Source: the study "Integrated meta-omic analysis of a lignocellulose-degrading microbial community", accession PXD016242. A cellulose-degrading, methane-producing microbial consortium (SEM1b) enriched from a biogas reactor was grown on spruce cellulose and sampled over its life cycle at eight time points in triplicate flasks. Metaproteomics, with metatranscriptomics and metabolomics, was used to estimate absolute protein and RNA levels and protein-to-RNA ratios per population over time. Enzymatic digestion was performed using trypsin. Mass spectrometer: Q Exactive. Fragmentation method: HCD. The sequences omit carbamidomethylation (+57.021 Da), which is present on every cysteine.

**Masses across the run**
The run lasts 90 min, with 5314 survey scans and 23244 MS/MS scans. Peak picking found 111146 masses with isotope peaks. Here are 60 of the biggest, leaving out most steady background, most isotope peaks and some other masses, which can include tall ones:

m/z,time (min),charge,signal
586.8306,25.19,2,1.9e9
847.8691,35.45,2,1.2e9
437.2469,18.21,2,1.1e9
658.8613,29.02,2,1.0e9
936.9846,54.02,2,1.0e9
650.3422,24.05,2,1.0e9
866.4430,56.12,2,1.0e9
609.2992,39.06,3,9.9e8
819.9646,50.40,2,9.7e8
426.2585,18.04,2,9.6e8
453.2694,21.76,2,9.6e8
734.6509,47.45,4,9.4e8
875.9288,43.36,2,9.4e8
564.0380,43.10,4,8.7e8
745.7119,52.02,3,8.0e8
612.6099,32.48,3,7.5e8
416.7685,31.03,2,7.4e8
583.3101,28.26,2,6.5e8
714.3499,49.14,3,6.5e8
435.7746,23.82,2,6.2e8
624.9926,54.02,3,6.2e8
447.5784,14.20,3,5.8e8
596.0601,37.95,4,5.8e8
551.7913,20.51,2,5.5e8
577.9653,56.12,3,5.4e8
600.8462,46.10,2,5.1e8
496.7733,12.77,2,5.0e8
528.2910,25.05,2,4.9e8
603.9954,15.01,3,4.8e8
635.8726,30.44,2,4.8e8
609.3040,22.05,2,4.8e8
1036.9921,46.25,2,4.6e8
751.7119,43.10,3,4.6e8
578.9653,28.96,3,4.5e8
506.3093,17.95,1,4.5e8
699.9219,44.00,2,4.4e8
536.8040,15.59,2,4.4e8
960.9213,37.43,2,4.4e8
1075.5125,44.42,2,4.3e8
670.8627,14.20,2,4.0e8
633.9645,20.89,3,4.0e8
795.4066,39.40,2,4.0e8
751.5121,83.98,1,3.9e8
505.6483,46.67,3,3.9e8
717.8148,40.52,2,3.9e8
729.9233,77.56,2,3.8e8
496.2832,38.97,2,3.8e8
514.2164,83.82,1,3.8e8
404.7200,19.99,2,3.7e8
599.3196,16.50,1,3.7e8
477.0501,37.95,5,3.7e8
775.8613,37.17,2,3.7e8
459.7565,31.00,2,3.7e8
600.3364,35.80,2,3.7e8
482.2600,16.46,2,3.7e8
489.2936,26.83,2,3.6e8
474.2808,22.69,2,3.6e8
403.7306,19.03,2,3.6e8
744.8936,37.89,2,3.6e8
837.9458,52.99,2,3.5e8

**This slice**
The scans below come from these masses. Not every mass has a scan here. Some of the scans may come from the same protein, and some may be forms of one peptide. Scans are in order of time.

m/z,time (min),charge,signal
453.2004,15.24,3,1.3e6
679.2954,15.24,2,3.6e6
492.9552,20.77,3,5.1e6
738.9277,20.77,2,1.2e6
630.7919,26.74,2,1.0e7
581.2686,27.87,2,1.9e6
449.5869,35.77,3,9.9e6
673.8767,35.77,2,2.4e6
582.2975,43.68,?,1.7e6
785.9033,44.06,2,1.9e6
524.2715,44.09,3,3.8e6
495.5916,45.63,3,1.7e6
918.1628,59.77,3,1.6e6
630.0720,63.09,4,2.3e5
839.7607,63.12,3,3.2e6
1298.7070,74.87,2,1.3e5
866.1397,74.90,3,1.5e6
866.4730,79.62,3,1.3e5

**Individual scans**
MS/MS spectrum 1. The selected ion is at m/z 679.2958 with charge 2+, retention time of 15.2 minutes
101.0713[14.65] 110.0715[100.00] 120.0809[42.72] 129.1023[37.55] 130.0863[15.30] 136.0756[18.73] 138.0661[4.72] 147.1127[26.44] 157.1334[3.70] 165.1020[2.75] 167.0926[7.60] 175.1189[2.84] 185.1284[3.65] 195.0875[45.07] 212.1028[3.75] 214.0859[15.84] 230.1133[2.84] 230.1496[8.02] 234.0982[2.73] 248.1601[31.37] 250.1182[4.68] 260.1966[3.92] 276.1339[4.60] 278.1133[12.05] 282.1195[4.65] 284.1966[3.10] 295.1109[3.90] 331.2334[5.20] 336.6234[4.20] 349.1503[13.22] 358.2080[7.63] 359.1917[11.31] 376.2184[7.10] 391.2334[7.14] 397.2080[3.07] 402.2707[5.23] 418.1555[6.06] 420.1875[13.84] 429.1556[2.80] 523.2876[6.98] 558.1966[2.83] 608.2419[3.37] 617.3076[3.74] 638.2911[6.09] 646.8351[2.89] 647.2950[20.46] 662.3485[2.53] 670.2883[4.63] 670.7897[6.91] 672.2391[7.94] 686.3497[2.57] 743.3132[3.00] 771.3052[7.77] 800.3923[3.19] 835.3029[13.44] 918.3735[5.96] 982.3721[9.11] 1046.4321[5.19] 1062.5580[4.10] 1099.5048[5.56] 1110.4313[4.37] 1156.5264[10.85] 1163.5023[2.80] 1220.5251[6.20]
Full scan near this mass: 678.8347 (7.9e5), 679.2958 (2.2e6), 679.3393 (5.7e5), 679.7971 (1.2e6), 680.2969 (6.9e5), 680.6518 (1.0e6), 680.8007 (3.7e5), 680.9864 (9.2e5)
Peptide matches:
  HGSM[+15.9949]ENYFQTK (very high)
Source protein: UDP-N-acetylmuramoylalanine--D-glutamate ligase (murD, B5Y8C5, Coprothermobacter proteolyticus)
Ion assignments:
101.0713[14.65][Imm-Q] 110.0715[100.00][Imm-H] 120.0809[42.72][Imm-F] 129.1023[37.55][y1-H2O] 130.0863[15.30][y1-NH3] 136.0756[18.73][Imm-Y] 138.0661[4.72][unassigned] 147.1127[26.44][y1] 157.1334[3.70][unassigned] 165.1020[2.75][unassigned] 167.0926[7.60][a2] 175.1189[2.84][unassigned] 185.1284[3.65][unassigned] 195.0875[45.07][b2] 212.1028[3.75][internal QT-H2O] 214.0859[15.84][unassigned] 230.1133[2.84][internal QT] 230.1496[8.02][y2-H2O] 234.0982[2.73][unassigned] 248.1601[31.37][y2] 250.1182[4.68][internal NY-CO] 260.1966[3.92][unassigned] 276.1339[4.60][internal FQ] 278.1133[12.05][internal NY] 282.1195[4.65][b3] 284.1966[3.10][unassigned] 295.1109[3.90][unassigned] 331.2334[5.20][unassigned] 336.6234[4.20][b6++] 349.1503[13.22][unassigned] 358.2080[7.63][y3-H2O] 359.1917[11.31][y3-NH3] 376.2184[7.10][y3] 391.2334[7.14][unassigned] 397.2080[3.07][unassigned] 402.2707[5.23][unassigned] 418.1555[6.06][b7++] 420.1875[13.84][unassigned] 429.1556[2.80][b4] 523.2876[6.98][y4] 558.1966[2.83][b5] 608.2419[3.37][b6-CH4SO] 617.3076[3.74][unassigned] 638.2911[6.09][unassigned] 646.8351[2.89][unassigned] 647.2950[20.46][precursor-CH4SO++] 662.3485[2.53][unassigned] 670.2883[4.63][precursor-H2O++] 670.7897[6.91][precursor-H2O++ M+1] 672.2391[7.94][b6] 686.3497[2.57][y5] 743.3132[3.00][unassigned] 771.3052[7.77][b7-CH4SO] 800.3923[3.19][y6] 835.3029[13.44][b7] 918.3735[5.96][b8-CH4SO] 982.3721[9.11][b8] 1046.4321[5.19][b9-CH4SO] 1062.5580[4.10][unassigned] 1099.5048[5.56][y9-CH4SO] 1110.4313[4.37][b9] 1156.5264[10.85][y10-CH4SO] 1163.5023[2.80][y9] 1220.5251[6.20][y10]

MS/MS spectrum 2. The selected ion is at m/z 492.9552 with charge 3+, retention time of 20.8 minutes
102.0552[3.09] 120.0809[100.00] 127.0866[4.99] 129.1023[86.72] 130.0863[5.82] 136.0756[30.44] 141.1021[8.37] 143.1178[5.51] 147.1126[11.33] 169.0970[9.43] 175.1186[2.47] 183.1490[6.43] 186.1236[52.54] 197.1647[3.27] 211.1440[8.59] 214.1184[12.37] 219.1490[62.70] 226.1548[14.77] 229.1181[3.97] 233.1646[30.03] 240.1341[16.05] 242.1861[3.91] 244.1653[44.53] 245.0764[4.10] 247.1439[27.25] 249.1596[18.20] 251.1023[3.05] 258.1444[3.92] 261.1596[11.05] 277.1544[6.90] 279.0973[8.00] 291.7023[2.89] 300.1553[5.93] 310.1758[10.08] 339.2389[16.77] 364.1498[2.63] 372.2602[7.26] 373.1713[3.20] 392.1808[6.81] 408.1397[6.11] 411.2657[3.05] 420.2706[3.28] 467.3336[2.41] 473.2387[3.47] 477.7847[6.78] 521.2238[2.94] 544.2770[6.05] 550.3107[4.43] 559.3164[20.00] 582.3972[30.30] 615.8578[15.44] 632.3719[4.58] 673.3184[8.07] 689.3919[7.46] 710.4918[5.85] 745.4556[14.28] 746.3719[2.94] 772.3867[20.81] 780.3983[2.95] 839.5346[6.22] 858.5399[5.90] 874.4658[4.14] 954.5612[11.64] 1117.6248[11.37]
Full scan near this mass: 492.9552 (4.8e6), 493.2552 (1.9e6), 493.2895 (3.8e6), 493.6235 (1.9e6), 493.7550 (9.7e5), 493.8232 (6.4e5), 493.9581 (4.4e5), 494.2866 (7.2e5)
Peptide matches:
  VFIYDEKPIKPK (very high)
Source protein: UDP-N-acetylmuramoylalanine--D-glutamate ligase (murD, B5Y8C5, Coprothermobacter proteolyticus)
Ion assignments:
102.0552[3.09][Imm-E] 120.0809[100.00][Imm-F] 127.0866[4.99][unassigned] 129.1023[86.72][y1-H2O] 130.0863[5.82][y1-NH3] 136.0756[30.44][Imm-Y] 141.1021[8.37][unassigned] 143.1178[5.51][unassigned] 147.1126[11.33][y1] 169.0970[9.43][unassigned] 175.1186[2.47][unassigned] 183.1490[6.43][internal PI-CO] 186.1236[52.54][unassigned] 197.1647[3.27][unassigned] 211.1440[8.59][internal PI] 214.1184[12.37][unassigned] 219.1490[62.70][a2] 226.1548[14.77][y2-H2O] 229.1181[3.97][unassigned] 233.1646[30.03][internal FI-CO] 240.1341[16.05][internal EK-H2O] 242.1861[3.91][internal IK] 244.1653[44.53][y2] 245.0764[4.10][internal DE] 247.1439[27.25][b2] 249.1596[18.20][internal IY-CO] 251.1023[3.05][internal YD-CO] 258.1444[3.92][internal EK] 261.1596[11.05][internal FI] 277.1544[6.90][internal IY] 279.0973[8.00][internal YD] 291.7023[2.89][y5++] 300.1553[5.93][unassigned] 310.1758[10.08][unassigned] 339.2389[16.77][internal KPI] 364.1498[2.63][unassigned] 372.2602[7.26][y3] 373.1713[3.20][internal DEK] 392.1808[6.81][internal IYD] 408.1397[6.11][internal YDE] 411.2657[3.05][y7-H2O++] 420.2706[3.28][y7++] 467.3336[2.41][y4-H2O] 473.2387[3.47][unassigned] 477.7847[6.78][y8++] 521.2238[2.94][internal IYDE] 544.2770[6.05][unassigned] 550.3107[4.43][y9-H2O++] 559.3164[20.00][y9++] 582.3972[30.30][y5] 615.8578[15.44][y10++] 632.3719[4.58][unassigned] 673.3184[8.07][unassigned] 689.3919[7.46][y11++] 710.4918[5.85][y6] 745.4556[14.28][unassigned] 746.3719[2.94][unassigned] 772.3867[20.81][unassigned] 780.3983[2.95][unassigned] 839.5346[6.22][y7] 858.5399[5.90][unassigned] 874.4658[4.14][unassigned] 954.5612[11.64][y8] 1117.6248[11.37][y9]

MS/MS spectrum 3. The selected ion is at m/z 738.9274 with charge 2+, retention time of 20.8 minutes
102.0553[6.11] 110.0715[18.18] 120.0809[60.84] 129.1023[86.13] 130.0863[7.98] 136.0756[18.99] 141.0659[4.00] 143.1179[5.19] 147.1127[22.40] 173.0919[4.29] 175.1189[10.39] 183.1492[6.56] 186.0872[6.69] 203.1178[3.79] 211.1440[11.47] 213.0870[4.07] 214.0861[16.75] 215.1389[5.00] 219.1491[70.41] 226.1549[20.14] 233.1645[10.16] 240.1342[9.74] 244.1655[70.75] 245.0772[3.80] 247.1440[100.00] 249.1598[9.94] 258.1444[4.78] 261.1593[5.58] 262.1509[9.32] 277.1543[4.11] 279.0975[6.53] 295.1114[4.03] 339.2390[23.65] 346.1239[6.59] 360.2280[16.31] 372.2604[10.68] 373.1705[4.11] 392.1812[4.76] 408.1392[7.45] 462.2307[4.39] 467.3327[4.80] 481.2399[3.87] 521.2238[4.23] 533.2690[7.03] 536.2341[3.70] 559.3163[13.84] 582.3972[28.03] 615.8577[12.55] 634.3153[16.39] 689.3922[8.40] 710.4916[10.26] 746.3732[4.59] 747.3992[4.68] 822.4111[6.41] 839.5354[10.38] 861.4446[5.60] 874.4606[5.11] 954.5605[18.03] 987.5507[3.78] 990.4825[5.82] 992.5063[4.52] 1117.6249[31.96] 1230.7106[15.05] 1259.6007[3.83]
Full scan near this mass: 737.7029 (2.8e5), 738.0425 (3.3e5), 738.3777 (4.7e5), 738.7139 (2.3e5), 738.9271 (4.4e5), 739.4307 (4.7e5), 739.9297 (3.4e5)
The same neutral mass as scan 2, at another charge and at about the same time. Recurring here: scan 2's y5, y6, y7, y8, y9, y9++, y10++ and y11++.
Peptide matches:
  VFIYDEKPIKPK (very high)
Source protein: UDP-N-acetylmuramoylalanine--D-glutamate ligase (murD, B5Y8C5, Coprothermobacter proteolyticus)
Ion assignments:
102.0553[6.11][Imm-E] 110.0715[18.18][unassigned] 120.0809[60.84][Imm-F] 129.1023[86.13][y1-H2O] 130.0863[7.98][y1-NH3] 136.0756[18.99][Imm-Y] 141.0659[4.00][unassigned] 143.1179[5.19][unassigned] 147.1127[22.40][y1] 173.0919[4.29][unassigned] 175.1189[10.39][unassigned] 183.1492[6.56][internal PI-CO] 186.0872[6.69][unassigned] 203.1178[3.79][unassigned] 211.1440[11.47][internal PI] 213.0870[4.07][unassigned] 214.0861[16.75][unassigned] 215.1389[5.00][unassigned] 219.1491[70.41][a2] 226.1549[20.14][y2-H2O] 233.1645[10.16][internal FI-CO] 240.1342[9.74][internal EK-H2O] 244.1655[70.75][y2] 245.0772[3.80][internal DE] 247.1440[100.00][b2] 249.1598[9.94][internal IY-CO] 258.1444[4.78][internal EK] 261.1593[5.58][internal FI] 262.1509[9.32][unassigned] 277.1543[4.11][internal IY] 279.0975[6.53][internal YD] 295.1114[4.03][unassigned] 339.2390[23.65][internal KPI] 346.1239[6.59][unassigned] 360.2280[16.31][b3] 372.2604[10.68][y3] 373.1705[4.11][internal DEK] 392.1812[4.76][internal IYD] 408.1392[7.45][internal YDE] 462.2307[4.39][unassigned] 467.3327[4.80][y4-H2O] 481.2399[3.87][unassigned] 521.2238[4.23][internal IYDE] 533.2690[7.03][unassigned] 536.2341[3.70][internal YDEK] 559.3163[13.84][y9++] 582.3972[28.03][y5] 615.8577[12.55][y10++] 634.3153[16.39][unassigned] 689.3922[8.40][y11++] 710.4916[10.26][y6] 746.3732[4.59][unassigned] 747.3992[4.68][unassigned] 822.4111[6.41][unassigned] 839.5354[10.38][y7] 861.4446[5.60][unassigned] 874.4606[5.11][unassigned] 954.5605[18.03][y8] 987.5507[3.78][unassigned] 990.4825[5.82][unassigned] 992.5063[4.52][b8] 1117.6249[31.96][y9] 1230.7106[15.05][y10] 1259.6007[3.83][unassigned]

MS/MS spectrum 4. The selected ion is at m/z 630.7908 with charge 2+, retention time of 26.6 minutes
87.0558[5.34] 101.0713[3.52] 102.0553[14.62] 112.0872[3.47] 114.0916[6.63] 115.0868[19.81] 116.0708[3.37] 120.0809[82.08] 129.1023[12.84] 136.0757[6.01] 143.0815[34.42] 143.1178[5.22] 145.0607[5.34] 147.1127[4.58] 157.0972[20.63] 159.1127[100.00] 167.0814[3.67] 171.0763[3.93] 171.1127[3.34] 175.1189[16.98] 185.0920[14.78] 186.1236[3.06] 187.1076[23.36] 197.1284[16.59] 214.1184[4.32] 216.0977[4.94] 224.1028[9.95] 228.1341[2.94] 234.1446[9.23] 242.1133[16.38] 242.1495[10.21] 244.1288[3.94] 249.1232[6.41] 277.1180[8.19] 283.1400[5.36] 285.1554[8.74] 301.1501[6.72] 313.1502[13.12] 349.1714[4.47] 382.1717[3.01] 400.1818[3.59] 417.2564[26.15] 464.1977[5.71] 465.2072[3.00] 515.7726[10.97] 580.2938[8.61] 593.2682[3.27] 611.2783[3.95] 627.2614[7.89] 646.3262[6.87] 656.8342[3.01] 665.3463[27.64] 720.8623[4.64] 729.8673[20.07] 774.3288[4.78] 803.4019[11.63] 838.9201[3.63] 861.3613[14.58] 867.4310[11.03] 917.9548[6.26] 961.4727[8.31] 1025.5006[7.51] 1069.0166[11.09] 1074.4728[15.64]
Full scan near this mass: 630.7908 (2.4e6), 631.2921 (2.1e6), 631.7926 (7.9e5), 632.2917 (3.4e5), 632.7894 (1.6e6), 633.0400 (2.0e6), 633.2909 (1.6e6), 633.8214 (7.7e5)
Peptide matches:
  SVGGVSFYDDSK (very high)
Source protein: UDP-N-acetylmuramoylalanine--D-glutamate ligase (murD, B5Y8C5, Coprothermobacter proteolyticus)
Ion assignments:
87.0558[5.34][unassigned] 101.0713[3.52][unassigned] 102.0553[14.62][unassigned] 112.0872[3.47][unassigned] 114.0916[6.63][unassigned] 115.0868[19.81][unassigned] 116.0708[3.37][unassigned] 120.0809[82.08][Imm-F] 129.1023[12.84][y1-H2O] 136.0757[6.01][Imm-Y] 143.0815[34.42][unassigned] 143.1178[5.22][unassigned] 145.0607[5.34][unassigned] 147.1127[4.58][y1] 157.0972[20.63][unassigned] 159.1127[100.00][a2] 167.0814[3.67][unassigned] 171.0763[3.93][unassigned] 171.1127[3.34][unassigned] 175.1189[16.98][unassigned] 185.0920[14.78][unassigned] 186.1236[3.06][unassigned] 187.1076[23.36][b2] 197.1284[16.59][unassigned] 214.1184[4.32][internal VGG] 216.0977[4.94][unassigned] 224.1028[9.95][unassigned] 228.1341[2.94][unassigned] 234.1446[9.23][y2] 242.1133[16.38][unassigned] 242.1495[10.21][unassigned] 244.1288[3.94][b3] 249.1232[6.41][unassigned] 277.1180[8.19][unassigned] 283.1400[5.36][b4-H2O] 285.1554[8.74][unassigned] 301.1501[6.72][b4] 313.1502[13.12][unassigned] 349.1714[4.47][y3] 382.1717[3.01][unassigned] 400.1818[3.59][unassigned] 417.2564[26.15][unassigned] 464.1977[5.71][y4] 465.2072[3.00][unassigned] 515.7726[10.97][unassigned] 580.2938[8.61][unassigned] 593.2682[3.27][unassigned] 611.2783[3.95][unassigned] 627.2614[7.89][y5] 646.3262[6.87][unassigned] 656.8342[3.01][unassigned] 665.3463[27.64][unassigned] 720.8623[4.64][unassigned] 729.8673[20.07][unassigned] 774.3288[4.78][y6] 803.4019[11.63][unassigned] 838.9201[3.63][unassigned] 861.3613[14.58][y7] 867.4310[11.03][unassigned] 917.9548[6.26][unassigned] 961.4727[8.31][unassigned] 1025.5006[7.51][unassigned] 1069.0166[11.09][unassigned] 1074.4728[15.64][y10]

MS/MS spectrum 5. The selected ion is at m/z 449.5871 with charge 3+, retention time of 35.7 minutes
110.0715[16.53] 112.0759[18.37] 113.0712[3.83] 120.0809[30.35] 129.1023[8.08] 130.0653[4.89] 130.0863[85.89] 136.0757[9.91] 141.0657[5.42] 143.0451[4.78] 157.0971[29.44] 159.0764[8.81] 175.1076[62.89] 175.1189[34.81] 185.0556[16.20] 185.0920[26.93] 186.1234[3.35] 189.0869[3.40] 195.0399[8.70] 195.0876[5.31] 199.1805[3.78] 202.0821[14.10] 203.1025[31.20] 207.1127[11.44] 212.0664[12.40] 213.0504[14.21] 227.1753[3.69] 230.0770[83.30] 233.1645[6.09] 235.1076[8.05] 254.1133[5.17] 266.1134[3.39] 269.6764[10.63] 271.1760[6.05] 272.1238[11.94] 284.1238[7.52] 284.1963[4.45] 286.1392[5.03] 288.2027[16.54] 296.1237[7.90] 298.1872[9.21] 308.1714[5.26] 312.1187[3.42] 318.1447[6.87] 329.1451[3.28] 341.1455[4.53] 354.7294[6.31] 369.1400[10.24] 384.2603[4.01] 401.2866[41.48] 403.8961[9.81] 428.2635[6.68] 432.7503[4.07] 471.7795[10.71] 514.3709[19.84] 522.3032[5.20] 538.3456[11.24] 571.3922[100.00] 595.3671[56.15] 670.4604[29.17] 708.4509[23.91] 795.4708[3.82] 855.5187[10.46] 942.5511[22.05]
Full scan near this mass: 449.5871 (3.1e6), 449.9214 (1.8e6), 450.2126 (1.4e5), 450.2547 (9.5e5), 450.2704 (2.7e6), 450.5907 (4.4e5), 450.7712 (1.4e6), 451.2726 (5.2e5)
Peptide matches:
  TTTTSFIGHLLR (very high)
Source protein: UDP-N-acetylmuramoylalanine--D-glutamate ligase (murD, B5Y8C5, Coprothermobacter proteolyticus)
Ion assignments:
110.0715[16.53][Imm-H] 112.0759[18.37][unassigned] 113.0712[3.83][unassigned] 120.0809[30.35][Imm-F] 129.1023[8.08][unassigned] 130.0653[4.89][unassigned] 130.0863[85.89][unassigned] 136.0757[9.91][unassigned] 141.0657[5.42][unassigned] 143.0451[4.78][unassigned] 157.0971[29.44][unassigned] 159.0764[8.81][unassigned] 175.1076[62.89][a2] 175.1189[34.81][y1] 185.0556[16.20][unassigned] 185.0920[26.93][b2-H2O] 186.1234[3.35][unassigned] 189.0869[3.40][internal TS] 195.0399[8.70][unassigned] 195.0876[5.31][internal GH] 199.1805[3.78][internal LL-CO] 202.0821[14.10][unassigned] 203.1025[31.20][b2] 207.1127[11.44][internal SF-CO] 212.0664[12.40][unassigned] 213.0504[14.21][unassigned] 227.1753[3.69][internal LL] 230.0770[83.30][unassigned] 233.1645[6.09][unassigned] 235.1076[8.05][internal SF] 254.1133[5.17][unassigned] 266.1134[3.39][unassigned] 269.6764[10.63][y4++] 271.1760[6.05][y2-NH3] 272.1238[11.94][unassigned] 284.1238[7.52][unassigned] 284.1963[4.45][unassigned] 286.1392[5.03][b3-H2O] 288.2027[16.54][y2] 296.1237[7.90][unassigned] 298.1872[9.21][y5++] 308.1714[5.26][internal IGH] 312.1187[3.42][unassigned] 318.1447[6.87][unassigned] 329.1451[3.28][unassigned] 341.1455[4.53][unassigned] 354.7294[6.31][y6++] 369.1400[10.24][unassigned] 384.2603[4.01][y3-NH3] 401.2866[41.48][y3] 403.8961[9.81][unassigned] 428.2635[6.68][y7++] 432.7503[4.07][unassigned] 471.7795[10.71][y8++] 514.3709[19.84][unassigned] 522.3032[5.20][y9++] 538.3456[11.24][y4] 571.3922[100.00][unassigned] 595.3671[56.15][y5] 670.4604[29.17][unassigned] 708.4509[23.91][y6] 795.4708[3.82][unassigned] 855.5187[10.46][y7] 942.5511[22.05][y8]

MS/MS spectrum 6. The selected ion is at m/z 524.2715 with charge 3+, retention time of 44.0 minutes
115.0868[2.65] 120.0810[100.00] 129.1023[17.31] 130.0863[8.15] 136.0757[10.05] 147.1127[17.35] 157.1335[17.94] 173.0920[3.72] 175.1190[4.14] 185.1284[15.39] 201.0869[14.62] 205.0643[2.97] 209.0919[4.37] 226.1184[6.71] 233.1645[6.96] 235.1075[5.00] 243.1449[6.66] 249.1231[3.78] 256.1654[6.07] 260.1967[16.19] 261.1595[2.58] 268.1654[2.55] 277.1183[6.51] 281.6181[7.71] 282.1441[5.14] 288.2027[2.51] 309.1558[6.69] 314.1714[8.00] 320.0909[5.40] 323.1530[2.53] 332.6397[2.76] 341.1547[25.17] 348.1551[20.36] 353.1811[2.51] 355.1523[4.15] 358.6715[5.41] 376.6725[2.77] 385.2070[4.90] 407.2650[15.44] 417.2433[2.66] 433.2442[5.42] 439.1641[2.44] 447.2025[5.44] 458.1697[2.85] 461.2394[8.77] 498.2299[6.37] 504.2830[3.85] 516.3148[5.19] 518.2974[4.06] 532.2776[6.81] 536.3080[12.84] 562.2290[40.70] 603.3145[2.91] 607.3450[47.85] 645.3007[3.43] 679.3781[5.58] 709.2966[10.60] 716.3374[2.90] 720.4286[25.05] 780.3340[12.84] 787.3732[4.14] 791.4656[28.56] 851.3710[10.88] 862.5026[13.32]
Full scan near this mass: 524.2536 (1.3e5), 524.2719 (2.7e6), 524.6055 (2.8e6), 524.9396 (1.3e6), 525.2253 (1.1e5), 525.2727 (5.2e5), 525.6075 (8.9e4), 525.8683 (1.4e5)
Peptide matches:
  NKGM[+15.9949]DFAALAEFIK (very high)
Source protein: UDP-N-acetylmuramoylalanine--D-glutamate ligase (murD, B5Y8C5, Coprothermobacter proteolyticus)
Ion assignments:
115.0868[2.65][unassigned] 120.0810[100.00][Imm-F] 129.1023[17.31][y1-H2O] 130.0863[8.15][y1-NH3] 136.0757[10.05][unassigned] 147.1127[17.35][y1] 157.1335[17.94][internal AL-CO] 173.0920[3.72][internal AE-CO] 175.1190[4.14][unassigned] 185.1284[15.39][internal AL] 201.0869[14.62][internal AE] 205.0643[2.97][internal GM[+15.9949]] 209.0919[4.37][unassigned] 226.1184[6.71][b2-NH3] 233.1645[6.96][internal FI-CO] 235.1075[5.00][unassigned] 243.1449[6.66][b2] 249.1231[3.78][internal EF-CO] 256.1654[6.07][internal AAL] 260.1967[16.19][y2] 261.1595[2.58][internal FI] 268.1654[2.55][unassigned] 277.1183[6.51][internal EF] 281.6181[7.71][b5++] 282.1441[5.14][unassigned] 288.2027[2.51][unassigned] 309.1558[6.69][unassigned] 314.1714[8.00][internal LAE] 320.0909[5.40][internal GM[+15.9949]D] 323.1530[2.53][unassigned] 332.6397[2.76][unassigned] 341.1547[25.17][unassigned] 348.1551[20.36][internal AEF] 353.1811[2.51][unassigned] 355.1523[4.15][b6++] 358.6715[5.41][unassigned] 376.6725[2.77][unassigned] 385.2070[4.90][internal ALAE] 407.2650[15.44][y3] 417.2433[2.66][unassigned] 433.2442[5.42][unassigned] 439.1641[2.44][unassigned] 447.2025[5.44][b4] 458.1697[2.85][unassigned] 461.2394[8.77][internal LAEF] 498.2299[6.37][b5-CH4SO] 504.2830[3.85][unassigned] 516.3148[5.19][unassigned] 518.2974[4.06][y4-H2O] 532.2776[6.81][unassigned] 536.3080[12.84][y4] 562.2290[40.70][b5] 603.3145[2.91][unassigned] 607.3450[47.85][y5] 645.3007[3.43][b6-CH4SO] 679.3781[5.58][unassigned] 709.2966[10.60][b6] 716.3374[2.90][b7-CH4SO] 720.4286[25.05][y6] 780.3340[12.84][b7] 787.3732[4.14][b8-CH4SO] 791.4656[28.56][y7] 851.3710[10.88][b8] 862.5026[13.32][y8]

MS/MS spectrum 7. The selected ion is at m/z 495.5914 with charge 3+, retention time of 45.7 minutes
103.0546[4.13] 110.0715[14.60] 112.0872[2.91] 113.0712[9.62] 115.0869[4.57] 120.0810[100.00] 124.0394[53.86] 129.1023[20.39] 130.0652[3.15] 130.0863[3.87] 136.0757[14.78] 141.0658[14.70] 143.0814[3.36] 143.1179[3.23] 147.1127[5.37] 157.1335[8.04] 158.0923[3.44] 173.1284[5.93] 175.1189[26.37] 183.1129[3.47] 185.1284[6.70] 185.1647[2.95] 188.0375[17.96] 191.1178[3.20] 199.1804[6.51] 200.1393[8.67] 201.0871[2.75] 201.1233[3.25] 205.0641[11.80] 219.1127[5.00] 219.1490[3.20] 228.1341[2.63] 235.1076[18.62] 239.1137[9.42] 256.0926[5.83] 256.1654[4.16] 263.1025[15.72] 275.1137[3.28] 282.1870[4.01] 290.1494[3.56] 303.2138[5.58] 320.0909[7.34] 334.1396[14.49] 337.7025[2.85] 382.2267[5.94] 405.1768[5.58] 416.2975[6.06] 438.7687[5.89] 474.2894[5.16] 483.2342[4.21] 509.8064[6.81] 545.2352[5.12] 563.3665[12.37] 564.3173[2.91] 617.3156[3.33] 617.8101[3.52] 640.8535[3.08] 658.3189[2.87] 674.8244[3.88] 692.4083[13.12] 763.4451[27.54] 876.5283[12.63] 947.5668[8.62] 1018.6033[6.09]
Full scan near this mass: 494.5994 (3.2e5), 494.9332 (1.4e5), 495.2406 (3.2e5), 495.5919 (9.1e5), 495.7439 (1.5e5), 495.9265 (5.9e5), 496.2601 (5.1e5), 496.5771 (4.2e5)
Peptide matches:
  GM[+15.9949]DFAALAEFIKR (very high)
Source protein: UDP-N-acetylmuramoylalanine--D-glutamate ligase (murD, B5Y8C5, Coprothermobacter proteolyticus)
Ion assignments:
103.0546[4.13][unassigned] 110.0715[14.60][unassigned] 112.0872[2.91][Imm-R-NH3] 113.0712[9.62][unassigned] 115.0869[4.57][internal AA-CO] 120.0810[100.00][Imm-F] 124.0394[53.86][unassigned] 129.1023[20.39][unassigned] 130.0652[3.15][unassigned] 130.0863[3.87][unassigned] 136.0757[14.78][unassigned] 141.0658[14.70][b2-CH4SO] 143.0814[3.36][internal AA] 143.1179[3.23][unassigned] 147.1127[5.37][unassigned] 157.1335[8.04][internal AL-CO] 158.0923[3.44][y1-NH3] 173.1284[5.93][unassigned] 175.1189[26.37][y1] 183.1129[3.47][unassigned] 185.1284[6.70][internal AL] 185.1647[2.95][unassigned] 188.0375[17.96][unassigned] 191.1178[3.20][internal FA-CO] 199.1804[6.51][unassigned] 200.1393[8.67][y3-NH3++] 201.0871[2.75][internal AE] 201.1233[3.25][unassigned] 205.0641[11.80][b2] 219.1127[5.00][internal FA] 219.1490[3.20][unassigned] 228.1341[2.63][unassigned] 235.1076[18.62][internal DF-CO] 239.1137[9.42][unassigned] 256.0926[5.83][b3-CH4SO] 256.1654[4.16][internal AAL] 263.1025[15.72][internal DF] 275.1137[3.28][unassigned] 282.1870[4.01][y4++] 290.1494[3.56][internal FAA] 303.2138[5.58][y2] 320.0909[7.34][b3] 334.1396[14.49][internal DFA] 337.7025[2.85][y5-H2O++] 382.2267[5.94][y6++] 405.1768[5.58][internal DFAA] 416.2975[6.06][y3] 438.7687[5.89][y7++] 474.2894[5.16][y8++] 483.2342[4.21][unassigned] 509.8064[6.81][y9++] 545.2352[5.12][b6-CH4SO] 563.3665[12.37][y4] 564.3173[2.91][unassigned] 617.3156[3.33][unassigned] 617.8101[3.52][unassigned] 640.8535[3.08][y11++] 658.3189[2.87][b7-CH4SO] 674.8244[3.88][unassigned] 692.4083[13.12][y5] 763.4451[27.54][y6] 876.5283[12.63][y7] 947.5668[8.62][y8] 1018.6033[6.09][y9]

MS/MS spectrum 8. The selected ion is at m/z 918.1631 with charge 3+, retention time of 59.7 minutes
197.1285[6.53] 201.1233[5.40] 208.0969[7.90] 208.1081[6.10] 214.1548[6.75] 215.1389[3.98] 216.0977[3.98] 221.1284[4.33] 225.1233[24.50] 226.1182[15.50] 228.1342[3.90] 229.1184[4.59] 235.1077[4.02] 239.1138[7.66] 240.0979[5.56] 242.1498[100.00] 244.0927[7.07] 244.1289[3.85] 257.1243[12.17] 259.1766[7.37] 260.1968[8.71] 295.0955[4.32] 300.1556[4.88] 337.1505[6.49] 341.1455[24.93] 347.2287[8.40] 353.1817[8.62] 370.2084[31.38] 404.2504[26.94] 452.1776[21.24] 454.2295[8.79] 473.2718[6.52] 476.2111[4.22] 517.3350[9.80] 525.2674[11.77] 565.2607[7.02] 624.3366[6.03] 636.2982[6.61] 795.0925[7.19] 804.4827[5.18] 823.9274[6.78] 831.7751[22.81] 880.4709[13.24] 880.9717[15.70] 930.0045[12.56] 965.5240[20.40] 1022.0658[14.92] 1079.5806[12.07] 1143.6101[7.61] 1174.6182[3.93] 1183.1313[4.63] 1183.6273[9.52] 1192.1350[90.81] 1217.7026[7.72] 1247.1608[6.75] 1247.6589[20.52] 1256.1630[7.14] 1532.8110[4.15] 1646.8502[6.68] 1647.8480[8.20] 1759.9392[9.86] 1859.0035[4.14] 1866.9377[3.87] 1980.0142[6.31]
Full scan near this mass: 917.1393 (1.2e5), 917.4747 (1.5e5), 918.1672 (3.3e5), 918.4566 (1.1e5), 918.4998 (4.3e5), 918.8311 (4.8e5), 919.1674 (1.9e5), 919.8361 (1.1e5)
Peptide matches: no reliable match

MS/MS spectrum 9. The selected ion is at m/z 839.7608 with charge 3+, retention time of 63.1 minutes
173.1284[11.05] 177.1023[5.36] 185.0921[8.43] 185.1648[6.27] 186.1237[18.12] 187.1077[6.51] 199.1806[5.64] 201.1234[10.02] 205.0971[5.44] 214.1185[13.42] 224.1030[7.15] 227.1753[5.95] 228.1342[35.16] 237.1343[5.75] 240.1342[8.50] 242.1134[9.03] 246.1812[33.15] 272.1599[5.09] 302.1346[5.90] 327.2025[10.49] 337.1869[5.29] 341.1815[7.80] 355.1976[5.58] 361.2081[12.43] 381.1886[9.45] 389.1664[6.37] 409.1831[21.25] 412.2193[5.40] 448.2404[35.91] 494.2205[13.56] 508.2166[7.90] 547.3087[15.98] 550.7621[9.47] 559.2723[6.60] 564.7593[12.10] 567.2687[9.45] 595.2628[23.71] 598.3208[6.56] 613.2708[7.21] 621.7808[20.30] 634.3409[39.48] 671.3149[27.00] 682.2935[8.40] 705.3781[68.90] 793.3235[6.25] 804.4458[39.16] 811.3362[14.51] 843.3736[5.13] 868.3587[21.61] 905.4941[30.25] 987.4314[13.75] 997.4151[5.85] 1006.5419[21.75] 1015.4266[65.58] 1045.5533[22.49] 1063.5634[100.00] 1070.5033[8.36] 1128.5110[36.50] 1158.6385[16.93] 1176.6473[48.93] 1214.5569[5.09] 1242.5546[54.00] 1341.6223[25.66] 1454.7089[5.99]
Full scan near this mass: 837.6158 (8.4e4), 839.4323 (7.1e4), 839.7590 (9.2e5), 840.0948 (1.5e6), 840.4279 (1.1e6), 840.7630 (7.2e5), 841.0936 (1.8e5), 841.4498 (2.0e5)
Peptide matches:
  GDVHWSEGFLNVLGTTVASVSDVK (very high)
Source protein: UDP-N-acetylmuramoylalanine--D-glutamate ligase (murD, B5Y8C5, Coprothermobacter proteolyticus)
Ion assignments:
173.1284[11.05][internal TV-CO] 177.1023[5.36][unassigned] 185.0921[8.43][unassigned] 185.1648[6.27][unassigned] 186.1237[18.12][internal NV-CO] 187.1077[6.51][internal SV] 199.1806[5.64][unassigned] 201.1234[10.02][internal TV] 205.0971[5.44][b4++] 214.1185[13.42][internal NV] 224.1030[7.15][unassigned] 227.1753[5.95][unassigned] 228.1342[35.16][internal LN] 237.1343[5.75][internal VH] 240.1342[8.50][unassigned] 242.1134[9.03][unassigned] 246.1812[33.15][y2] 272.1599[5.09][internal LGT] 302.1346[5.90][internal VSD] 327.2025[10.49][internal LNV] 337.1869[5.29][unassigned] 341.1815[7.80][unassigned] 355.1976[5.58][unassigned] 361.2081[12.43][y3] 381.1886[9.45][a4] 389.1664[6.37][internal SVSD] 409.1831[21.25][b4] 412.2193[5.40][unassigned] 448.2404[35.91][y4] 494.2205[13.56][unassigned] 508.2166[7.90][b9++] 547.3087[15.98][y5] 550.7621[9.47][unassigned] 559.2723[6.60][unassigned] 564.7593[12.10][b10++] 567.2687[9.45][a5] 595.2628[23.71][b5] 598.3208[6.56][unassigned] 613.2708[7.21][b11-NH3++] 621.7808[20.30][b11++] 634.3409[39.48][y6] 671.3149[27.00][b12++] 682.2935[8.40][b6] 705.3781[68.90][y7] 793.3235[6.25][b7-H2O] 804.4458[39.16][y8] 811.3362[14.51][b7] 843.3736[5.13][unassigned] 868.3587[21.61][b8] 905.4941[30.25][y9] 987.4314[13.75][a9] 997.4151[5.85][b9-H2O] 1006.5419[21.75][y10] 1015.4266[65.58][b9] 1045.5533[22.49][y11-H2O] 1063.5634[100.00][y11] 1070.5033[8.36][unassigned] 1128.5110[36.50][b10] 1158.6385[16.93][y12-H2O] 1176.6473[48.93][y12] 1214.5569[5.09][a11] 1242.5546[54.00][b11] 1341.6223[25.66][b12] 1454.7089[5.99][b13]

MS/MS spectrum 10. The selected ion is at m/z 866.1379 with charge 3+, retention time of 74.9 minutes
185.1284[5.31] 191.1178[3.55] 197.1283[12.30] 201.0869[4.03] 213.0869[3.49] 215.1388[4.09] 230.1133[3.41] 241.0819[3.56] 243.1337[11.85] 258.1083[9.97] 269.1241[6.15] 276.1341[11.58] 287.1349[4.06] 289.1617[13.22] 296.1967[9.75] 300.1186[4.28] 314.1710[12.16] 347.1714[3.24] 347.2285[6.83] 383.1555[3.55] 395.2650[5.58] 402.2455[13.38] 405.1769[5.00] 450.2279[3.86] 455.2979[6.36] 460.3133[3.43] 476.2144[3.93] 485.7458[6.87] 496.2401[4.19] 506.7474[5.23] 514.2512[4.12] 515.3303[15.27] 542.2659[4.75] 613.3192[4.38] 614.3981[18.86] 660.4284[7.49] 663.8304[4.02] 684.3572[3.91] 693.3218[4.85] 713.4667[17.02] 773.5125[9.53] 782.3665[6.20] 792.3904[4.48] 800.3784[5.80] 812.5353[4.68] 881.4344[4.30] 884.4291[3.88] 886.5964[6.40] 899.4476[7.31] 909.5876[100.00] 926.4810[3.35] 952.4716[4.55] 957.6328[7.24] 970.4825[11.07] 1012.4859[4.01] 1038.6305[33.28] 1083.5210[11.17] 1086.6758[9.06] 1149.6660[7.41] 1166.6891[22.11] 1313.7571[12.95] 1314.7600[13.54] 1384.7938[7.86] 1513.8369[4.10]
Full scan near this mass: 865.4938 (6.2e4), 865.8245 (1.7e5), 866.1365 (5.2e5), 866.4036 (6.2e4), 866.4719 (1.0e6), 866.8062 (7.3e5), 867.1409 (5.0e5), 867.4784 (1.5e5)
Peptide matches:
  ATNPDSTIVALEAFQEPVVVILGGR (very high)
Source protein: UDP-N-acetylmuramoylalanine--D-glutamate ligase (murD, B5Y8C5, Coprothermobacter proteolyticus)
Ion assignments:
185.1284[5.31][internal AL] 191.1178[3.55][unassigned] 197.1283[12.30][internal PV] 201.0869[4.03][internal EA] 213.0869[3.49][internal PD] 215.1388[4.09][internal TI] 230.1133[3.41][internal QE-CO] 241.0819[3.56][unassigned] 243.1337[11.85][internal LE] 258.1083[9.97][internal QE] 269.1241[6.15][b3-H2O] 276.1341[11.58][internal FQ] 287.1349[4.06][b3] 289.1617[13.22][y3] 296.1967[9.75][internal PVV] 300.1186[4.28][internal PDS] 314.1710[12.16][internal ALE] 347.1714[3.24][internal AFQ] 347.2285[6.83][unassigned] 383.1555[3.55][unassigned] 395.2650[5.58][internal PVVV] 402.2455[13.38][y4] 405.1769[5.00][internal FQE] 450.2279[3.86][unassigned] 455.2979[6.36][y9++] 460.3133[3.43][unassigned] 476.2144[3.93][internal EAFQ] 485.7458[6.87][unassigned] 496.2401[4.19][unassigned] 506.7474[5.23][unassigned] 514.2512[4.12][internal PDSTI] 515.3303[15.27][y5] 542.2659[4.75][unassigned] 613.3192[4.38][internal PDSTIV] 614.3981[18.86][y6] 660.4284[7.49][unassigned] 663.8304[4.02][unassigned] 684.3572[3.91][unassigned] 693.3218[4.85][unassigned] 713.4667[17.02][y7] 773.5125[9.53][unassigned] 782.3665[6.20][b8-H2O] 792.3904[4.48][unassigned] 800.3784[5.80][b8] 812.5353[4.68][y8] 881.4344[4.30][b9-H2O] 884.4291[3.88][unassigned] 886.5964[6.40][unassigned] 899.4476[7.31][b9] 909.5876[100.00][y9] 926.4810[3.35][unassigned] 952.4716[4.55][b10-H2O] 957.6328[7.24][unassigned] 970.4825[11.07][b10] 1012.4859[4.01][unassigned] 1038.6305[33.28][y10] 1083.5210[11.17][unassigned] 1086.6758[9.06][unassigned] 1149.6660[7.41][y11-NH3] 1166.6891[22.11][y11] 1313.7571[12.95][y12] 1314.7600[13.54][y12 M+1] 1384.7938[7.86][y13] 1513.8369[4.10][y14]

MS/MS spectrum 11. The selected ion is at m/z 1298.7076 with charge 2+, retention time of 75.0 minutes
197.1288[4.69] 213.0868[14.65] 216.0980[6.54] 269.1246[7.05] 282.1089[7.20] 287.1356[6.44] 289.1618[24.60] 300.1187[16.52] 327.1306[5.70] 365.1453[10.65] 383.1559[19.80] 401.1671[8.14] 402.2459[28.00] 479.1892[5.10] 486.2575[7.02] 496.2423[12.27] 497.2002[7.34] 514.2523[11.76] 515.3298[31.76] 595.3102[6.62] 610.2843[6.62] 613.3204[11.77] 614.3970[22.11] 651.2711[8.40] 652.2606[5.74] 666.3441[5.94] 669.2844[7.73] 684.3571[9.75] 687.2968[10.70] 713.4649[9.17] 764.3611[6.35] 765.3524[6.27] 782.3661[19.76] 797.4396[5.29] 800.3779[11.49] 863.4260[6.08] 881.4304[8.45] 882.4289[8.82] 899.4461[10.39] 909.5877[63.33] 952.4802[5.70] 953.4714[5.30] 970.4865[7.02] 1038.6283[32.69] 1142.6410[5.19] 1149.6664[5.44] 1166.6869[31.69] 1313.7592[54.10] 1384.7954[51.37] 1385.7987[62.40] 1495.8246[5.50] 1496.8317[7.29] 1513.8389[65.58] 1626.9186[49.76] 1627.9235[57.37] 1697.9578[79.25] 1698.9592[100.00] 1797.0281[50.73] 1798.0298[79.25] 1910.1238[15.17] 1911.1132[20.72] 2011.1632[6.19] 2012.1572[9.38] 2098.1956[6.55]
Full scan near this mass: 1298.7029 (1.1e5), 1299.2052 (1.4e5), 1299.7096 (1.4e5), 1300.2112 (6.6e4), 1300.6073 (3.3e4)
The same neutral mass as scan 10, at another charge and at about the same time. Recurring here: that scan's y6, y7, y9, y10, y11, y12, y13 and y14.
Peptide matches:
  ATNPDSTIVALEAFQEPVVVILGGR (very high)
Source protein: UDP-N-acetylmuramoylalanine--D-glutamate ligase (murD, B5Y8C5, Coprothermobacter proteolyticus)
Ion assignments:
197.1288[4.69][internal PV] 213.0868[14.65][internal PD] 216.0980[6.54][internal TN] 269.1246[7.05][b3-H2O] 282.1089[7.20][internal PDS-H2O] 287.1356[6.44][b3] 289.1618[24.60][y3] 300.1187[16.52][internal PDS] 327.1306[5.70][internal NPD] 365.1453[10.65][unassigned] 383.1559[19.80][unassigned] 401.1671[8.14][internal PDST] 402.2459[28.00][y4] 479.1892[5.10][unassigned] 486.2575[7.02][unassigned] 496.2423[12.27][unassigned] 497.2002[7.34][unassigned] 514.2523[11.76][internal PDSTI] 515.3298[31.76][y5] 595.3102[6.62][unassigned] 610.2843[6.62][unassigned] 613.3204[11.77][internal PDSTIV] 614.3970[22.11][y6] 651.2711[8.40][unassigned] 652.2606[5.74][unassigned] 666.3441[5.94][unassigned] 669.2844[7.73][b7-H2O] 684.3571[9.75][unassigned] 687.2968[10.70][b7] 713.4649[9.17][y7] 764.3611[6.35][unassigned] 765.3524[6.27][unassigned] 782.3661[19.76][b8-H2O] 797.4396[5.29][unassigned] 800.3779[11.49][b8] 863.4260[6.08][unassigned] 881.4304[8.45][b9-H2O] 882.4289[8.82][b9-NH3] 899.4461[10.39][b9] 909.5877[63.33][y9] 952.4802[5.70][b10-H2O] 953.4714[5.30][unassigned] 970.4865[7.02][b10] 1038.6283[32.69][y10] 1142.6410[5.19][unassigned] 1149.6664[5.44][y11-NH3] 1166.6869[31.69][y11] 1313.7592[54.10][y12] 1384.7954[51.37][y13] 1385.7987[62.40][y13 M+1] 1495.8246[5.50][y14-H2O] 1496.8317[7.29][y14-H2O M+1] 1513.8389[65.58][y14] 1626.9186[49.76][y15] 1627.9235[57.37][y15 M+1] 1697.9578[79.25][y16] 1698.9592[100.00][y16 M+1] 1797.0281[50.73][y17] 1798.0298[79.25][y17 M+1] 1910.1238[15.17][y18] 1911.1132[20.72][y18 M+1] 2011.1632[6.19][y19] 2012.1572[9.38][y19 M+1] 2098.1956[6.55][y20]

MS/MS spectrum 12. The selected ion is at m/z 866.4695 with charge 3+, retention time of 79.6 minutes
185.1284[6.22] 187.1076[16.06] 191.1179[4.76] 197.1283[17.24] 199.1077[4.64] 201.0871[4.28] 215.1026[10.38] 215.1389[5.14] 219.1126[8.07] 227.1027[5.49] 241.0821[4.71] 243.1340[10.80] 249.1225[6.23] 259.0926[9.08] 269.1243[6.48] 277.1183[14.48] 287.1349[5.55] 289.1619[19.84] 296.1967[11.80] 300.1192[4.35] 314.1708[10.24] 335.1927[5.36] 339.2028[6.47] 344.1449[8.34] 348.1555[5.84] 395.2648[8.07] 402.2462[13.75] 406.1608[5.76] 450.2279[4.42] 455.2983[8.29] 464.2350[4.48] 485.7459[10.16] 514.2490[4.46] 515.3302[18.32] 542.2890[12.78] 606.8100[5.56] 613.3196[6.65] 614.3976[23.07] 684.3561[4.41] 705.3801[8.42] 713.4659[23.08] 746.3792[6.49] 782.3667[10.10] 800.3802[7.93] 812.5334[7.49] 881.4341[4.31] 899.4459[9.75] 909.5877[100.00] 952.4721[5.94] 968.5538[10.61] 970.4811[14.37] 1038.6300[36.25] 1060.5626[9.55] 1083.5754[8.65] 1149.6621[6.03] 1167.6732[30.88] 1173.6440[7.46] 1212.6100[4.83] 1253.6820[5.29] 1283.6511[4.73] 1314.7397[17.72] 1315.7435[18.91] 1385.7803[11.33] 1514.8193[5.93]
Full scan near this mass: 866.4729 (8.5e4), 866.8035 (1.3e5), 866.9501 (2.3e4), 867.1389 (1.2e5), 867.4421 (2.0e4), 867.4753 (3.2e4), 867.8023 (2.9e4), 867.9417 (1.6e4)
Relative to scan 11, the neutral mass is about 0.99 Da heavier. Shared peaks include that scan's b10, y3, y4, y5, y6, y7, y9 and y10. Shifted by that mass: scan 11's y11 to 1167.6732, y12 to 1314.7397, y13 to 1385.7803, y14 to 1514.8193.
Peptide matches:
  ATNPDSTIVALEAFQ[+0.9840]EPVVVILGGR (very high)
Source protein: UDP-N-acetylmuramoylalanine--D-glutamate ligase (murD, B5Y8C5, Coprothermobacter proteolyticus)
Ion assignments:
185.1284[6.22][internal AL] 187.1076[16.06][unassigned] 191.1179[4.76][internal AF-CO] 197.1283[17.24][internal PV] 199.1077[4.64][internal EP-CO] 201.0871[4.28][internal EA] 215.1026[10.38][unassigned] 215.1389[5.14][internal TI] 219.1126[8.07][internal AF] 227.1027[5.49][internal EP] 241.0821[4.71][internal Q[+0.9840]E-H2O] 243.1340[10.80][internal LE] 249.1225[6.23][internal FQ[+0.9840]-CO] 259.0926[9.08][internal Q[+0.9840]E] 269.1243[6.48][b3-H2O] 277.1183[14.48][internal FQ[+0.9840]] 287.1349[5.55][b3] 289.1619[19.84][y3] 296.1967[11.80][internal PVV] 300.1192[4.35][internal PDS] 314.1708[10.24][internal ALE] 335.1927[5.36][unassigned] 339.2028[6.47][unassigned] 344.1449[8.34][unassigned] 348.1555[5.84][internal EAF] 395.2648[8.07][internal PVVV] 402.2462[13.75][y4] 406.1608[5.76][internal FQ[+0.9840]E] 450.2279[4.42][unassigned] 455.2983[8.29][y9++] 464.2350[4.48][unassigned] 485.7459[10.16][unassigned] 514.2490[4.46][internal PDSTI] 515.3302[18.32][y5] 542.2890[12.78][unassigned] 606.8100[5.56][unassigned] 613.3196[6.65][internal PDSTIV] 614.3976[23.07][y6] 684.3561[4.41][unassigned] 705.3801[8.42][unassigned] 713.4659[23.08][y7] 746.3792[6.49][unassigned] 782.3667[10.10][b8-H2O] 800.3802[7.93][b8] 812.5334[7.49][y8] 881.4341[4.31][b9-H2O] 899.4459[9.75][b9] 909.5877[100.00][y9] 952.4721[5.94][b10-H2O] 968.5538[10.61][unassigned] 970.4811[14.37][b10] 1038.6300[36.25][y10] 1060.5626[9.55][unassigned] 1083.5754[8.65][b11] 1149.6621[6.03][y11-H2O] 1167.6732[30.88][y11] 1173.6440[7.46][unassigned] 1212.6100[4.83][b12] 1253.6820[5.29][unassigned] 1283.6511[4.73][b13] 1314.7397[17.72][y12] 1315.7435[18.91][y12 M+1] 1385.7803[11.33][y13] 1514.8193[5.93][y14]

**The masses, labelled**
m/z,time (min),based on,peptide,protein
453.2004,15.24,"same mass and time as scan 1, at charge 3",HGSM[+15.9949]ENYFQTK,murD
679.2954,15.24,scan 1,HGSM[+15.9949]ENYFQTK,murD
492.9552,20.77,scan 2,VFIYDEKPIKPK,murD
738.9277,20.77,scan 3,VFIYDEKPIKPK,murD
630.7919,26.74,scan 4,SVGGVSFYDDSK,murD
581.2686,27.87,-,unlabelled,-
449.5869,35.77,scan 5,TTTTSFIGHLLR,murD
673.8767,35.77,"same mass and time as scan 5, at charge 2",TTTTSFIGHLLR,murD
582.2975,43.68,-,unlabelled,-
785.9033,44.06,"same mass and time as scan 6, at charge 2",NKGM[+15.9949]DFAALAEFIK,murD
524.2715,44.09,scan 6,NKGM[+15.9949]DFAALAEFIK,murD
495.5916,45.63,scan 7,GM[+15.9949]DFAALAEFIKR,murD
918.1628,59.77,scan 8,unlabelled,-
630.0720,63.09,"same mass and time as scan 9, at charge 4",GDVHWSEGFLNVLGTTVASVSDVK,murD
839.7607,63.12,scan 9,GDVHWSEGFLNVLGTTVASVSDVK,murD
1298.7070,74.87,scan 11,ATNPDSTIVALEAFQEPVVVILGGR,murD
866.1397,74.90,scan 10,ATNPDSTIVALEAFQEPVVVILGGR,murD
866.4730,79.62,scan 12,ATNPDSTIVALEAFQ[+0.9840]EPVVVILGGR,murD

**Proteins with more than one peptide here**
- Scans 1, 2, 3, 4, 5, 6, 7, 9, 10, 11 and 12: 8 peptides of UDP-N-acetylmuramoylalanine--D-glutamate ligase (murD, B5Y8C5, Coprothermobacter proteolyticus). These scans cover residues 40-51, 116-127, 189-199, 240-263 and 309-360 of its 441 residues.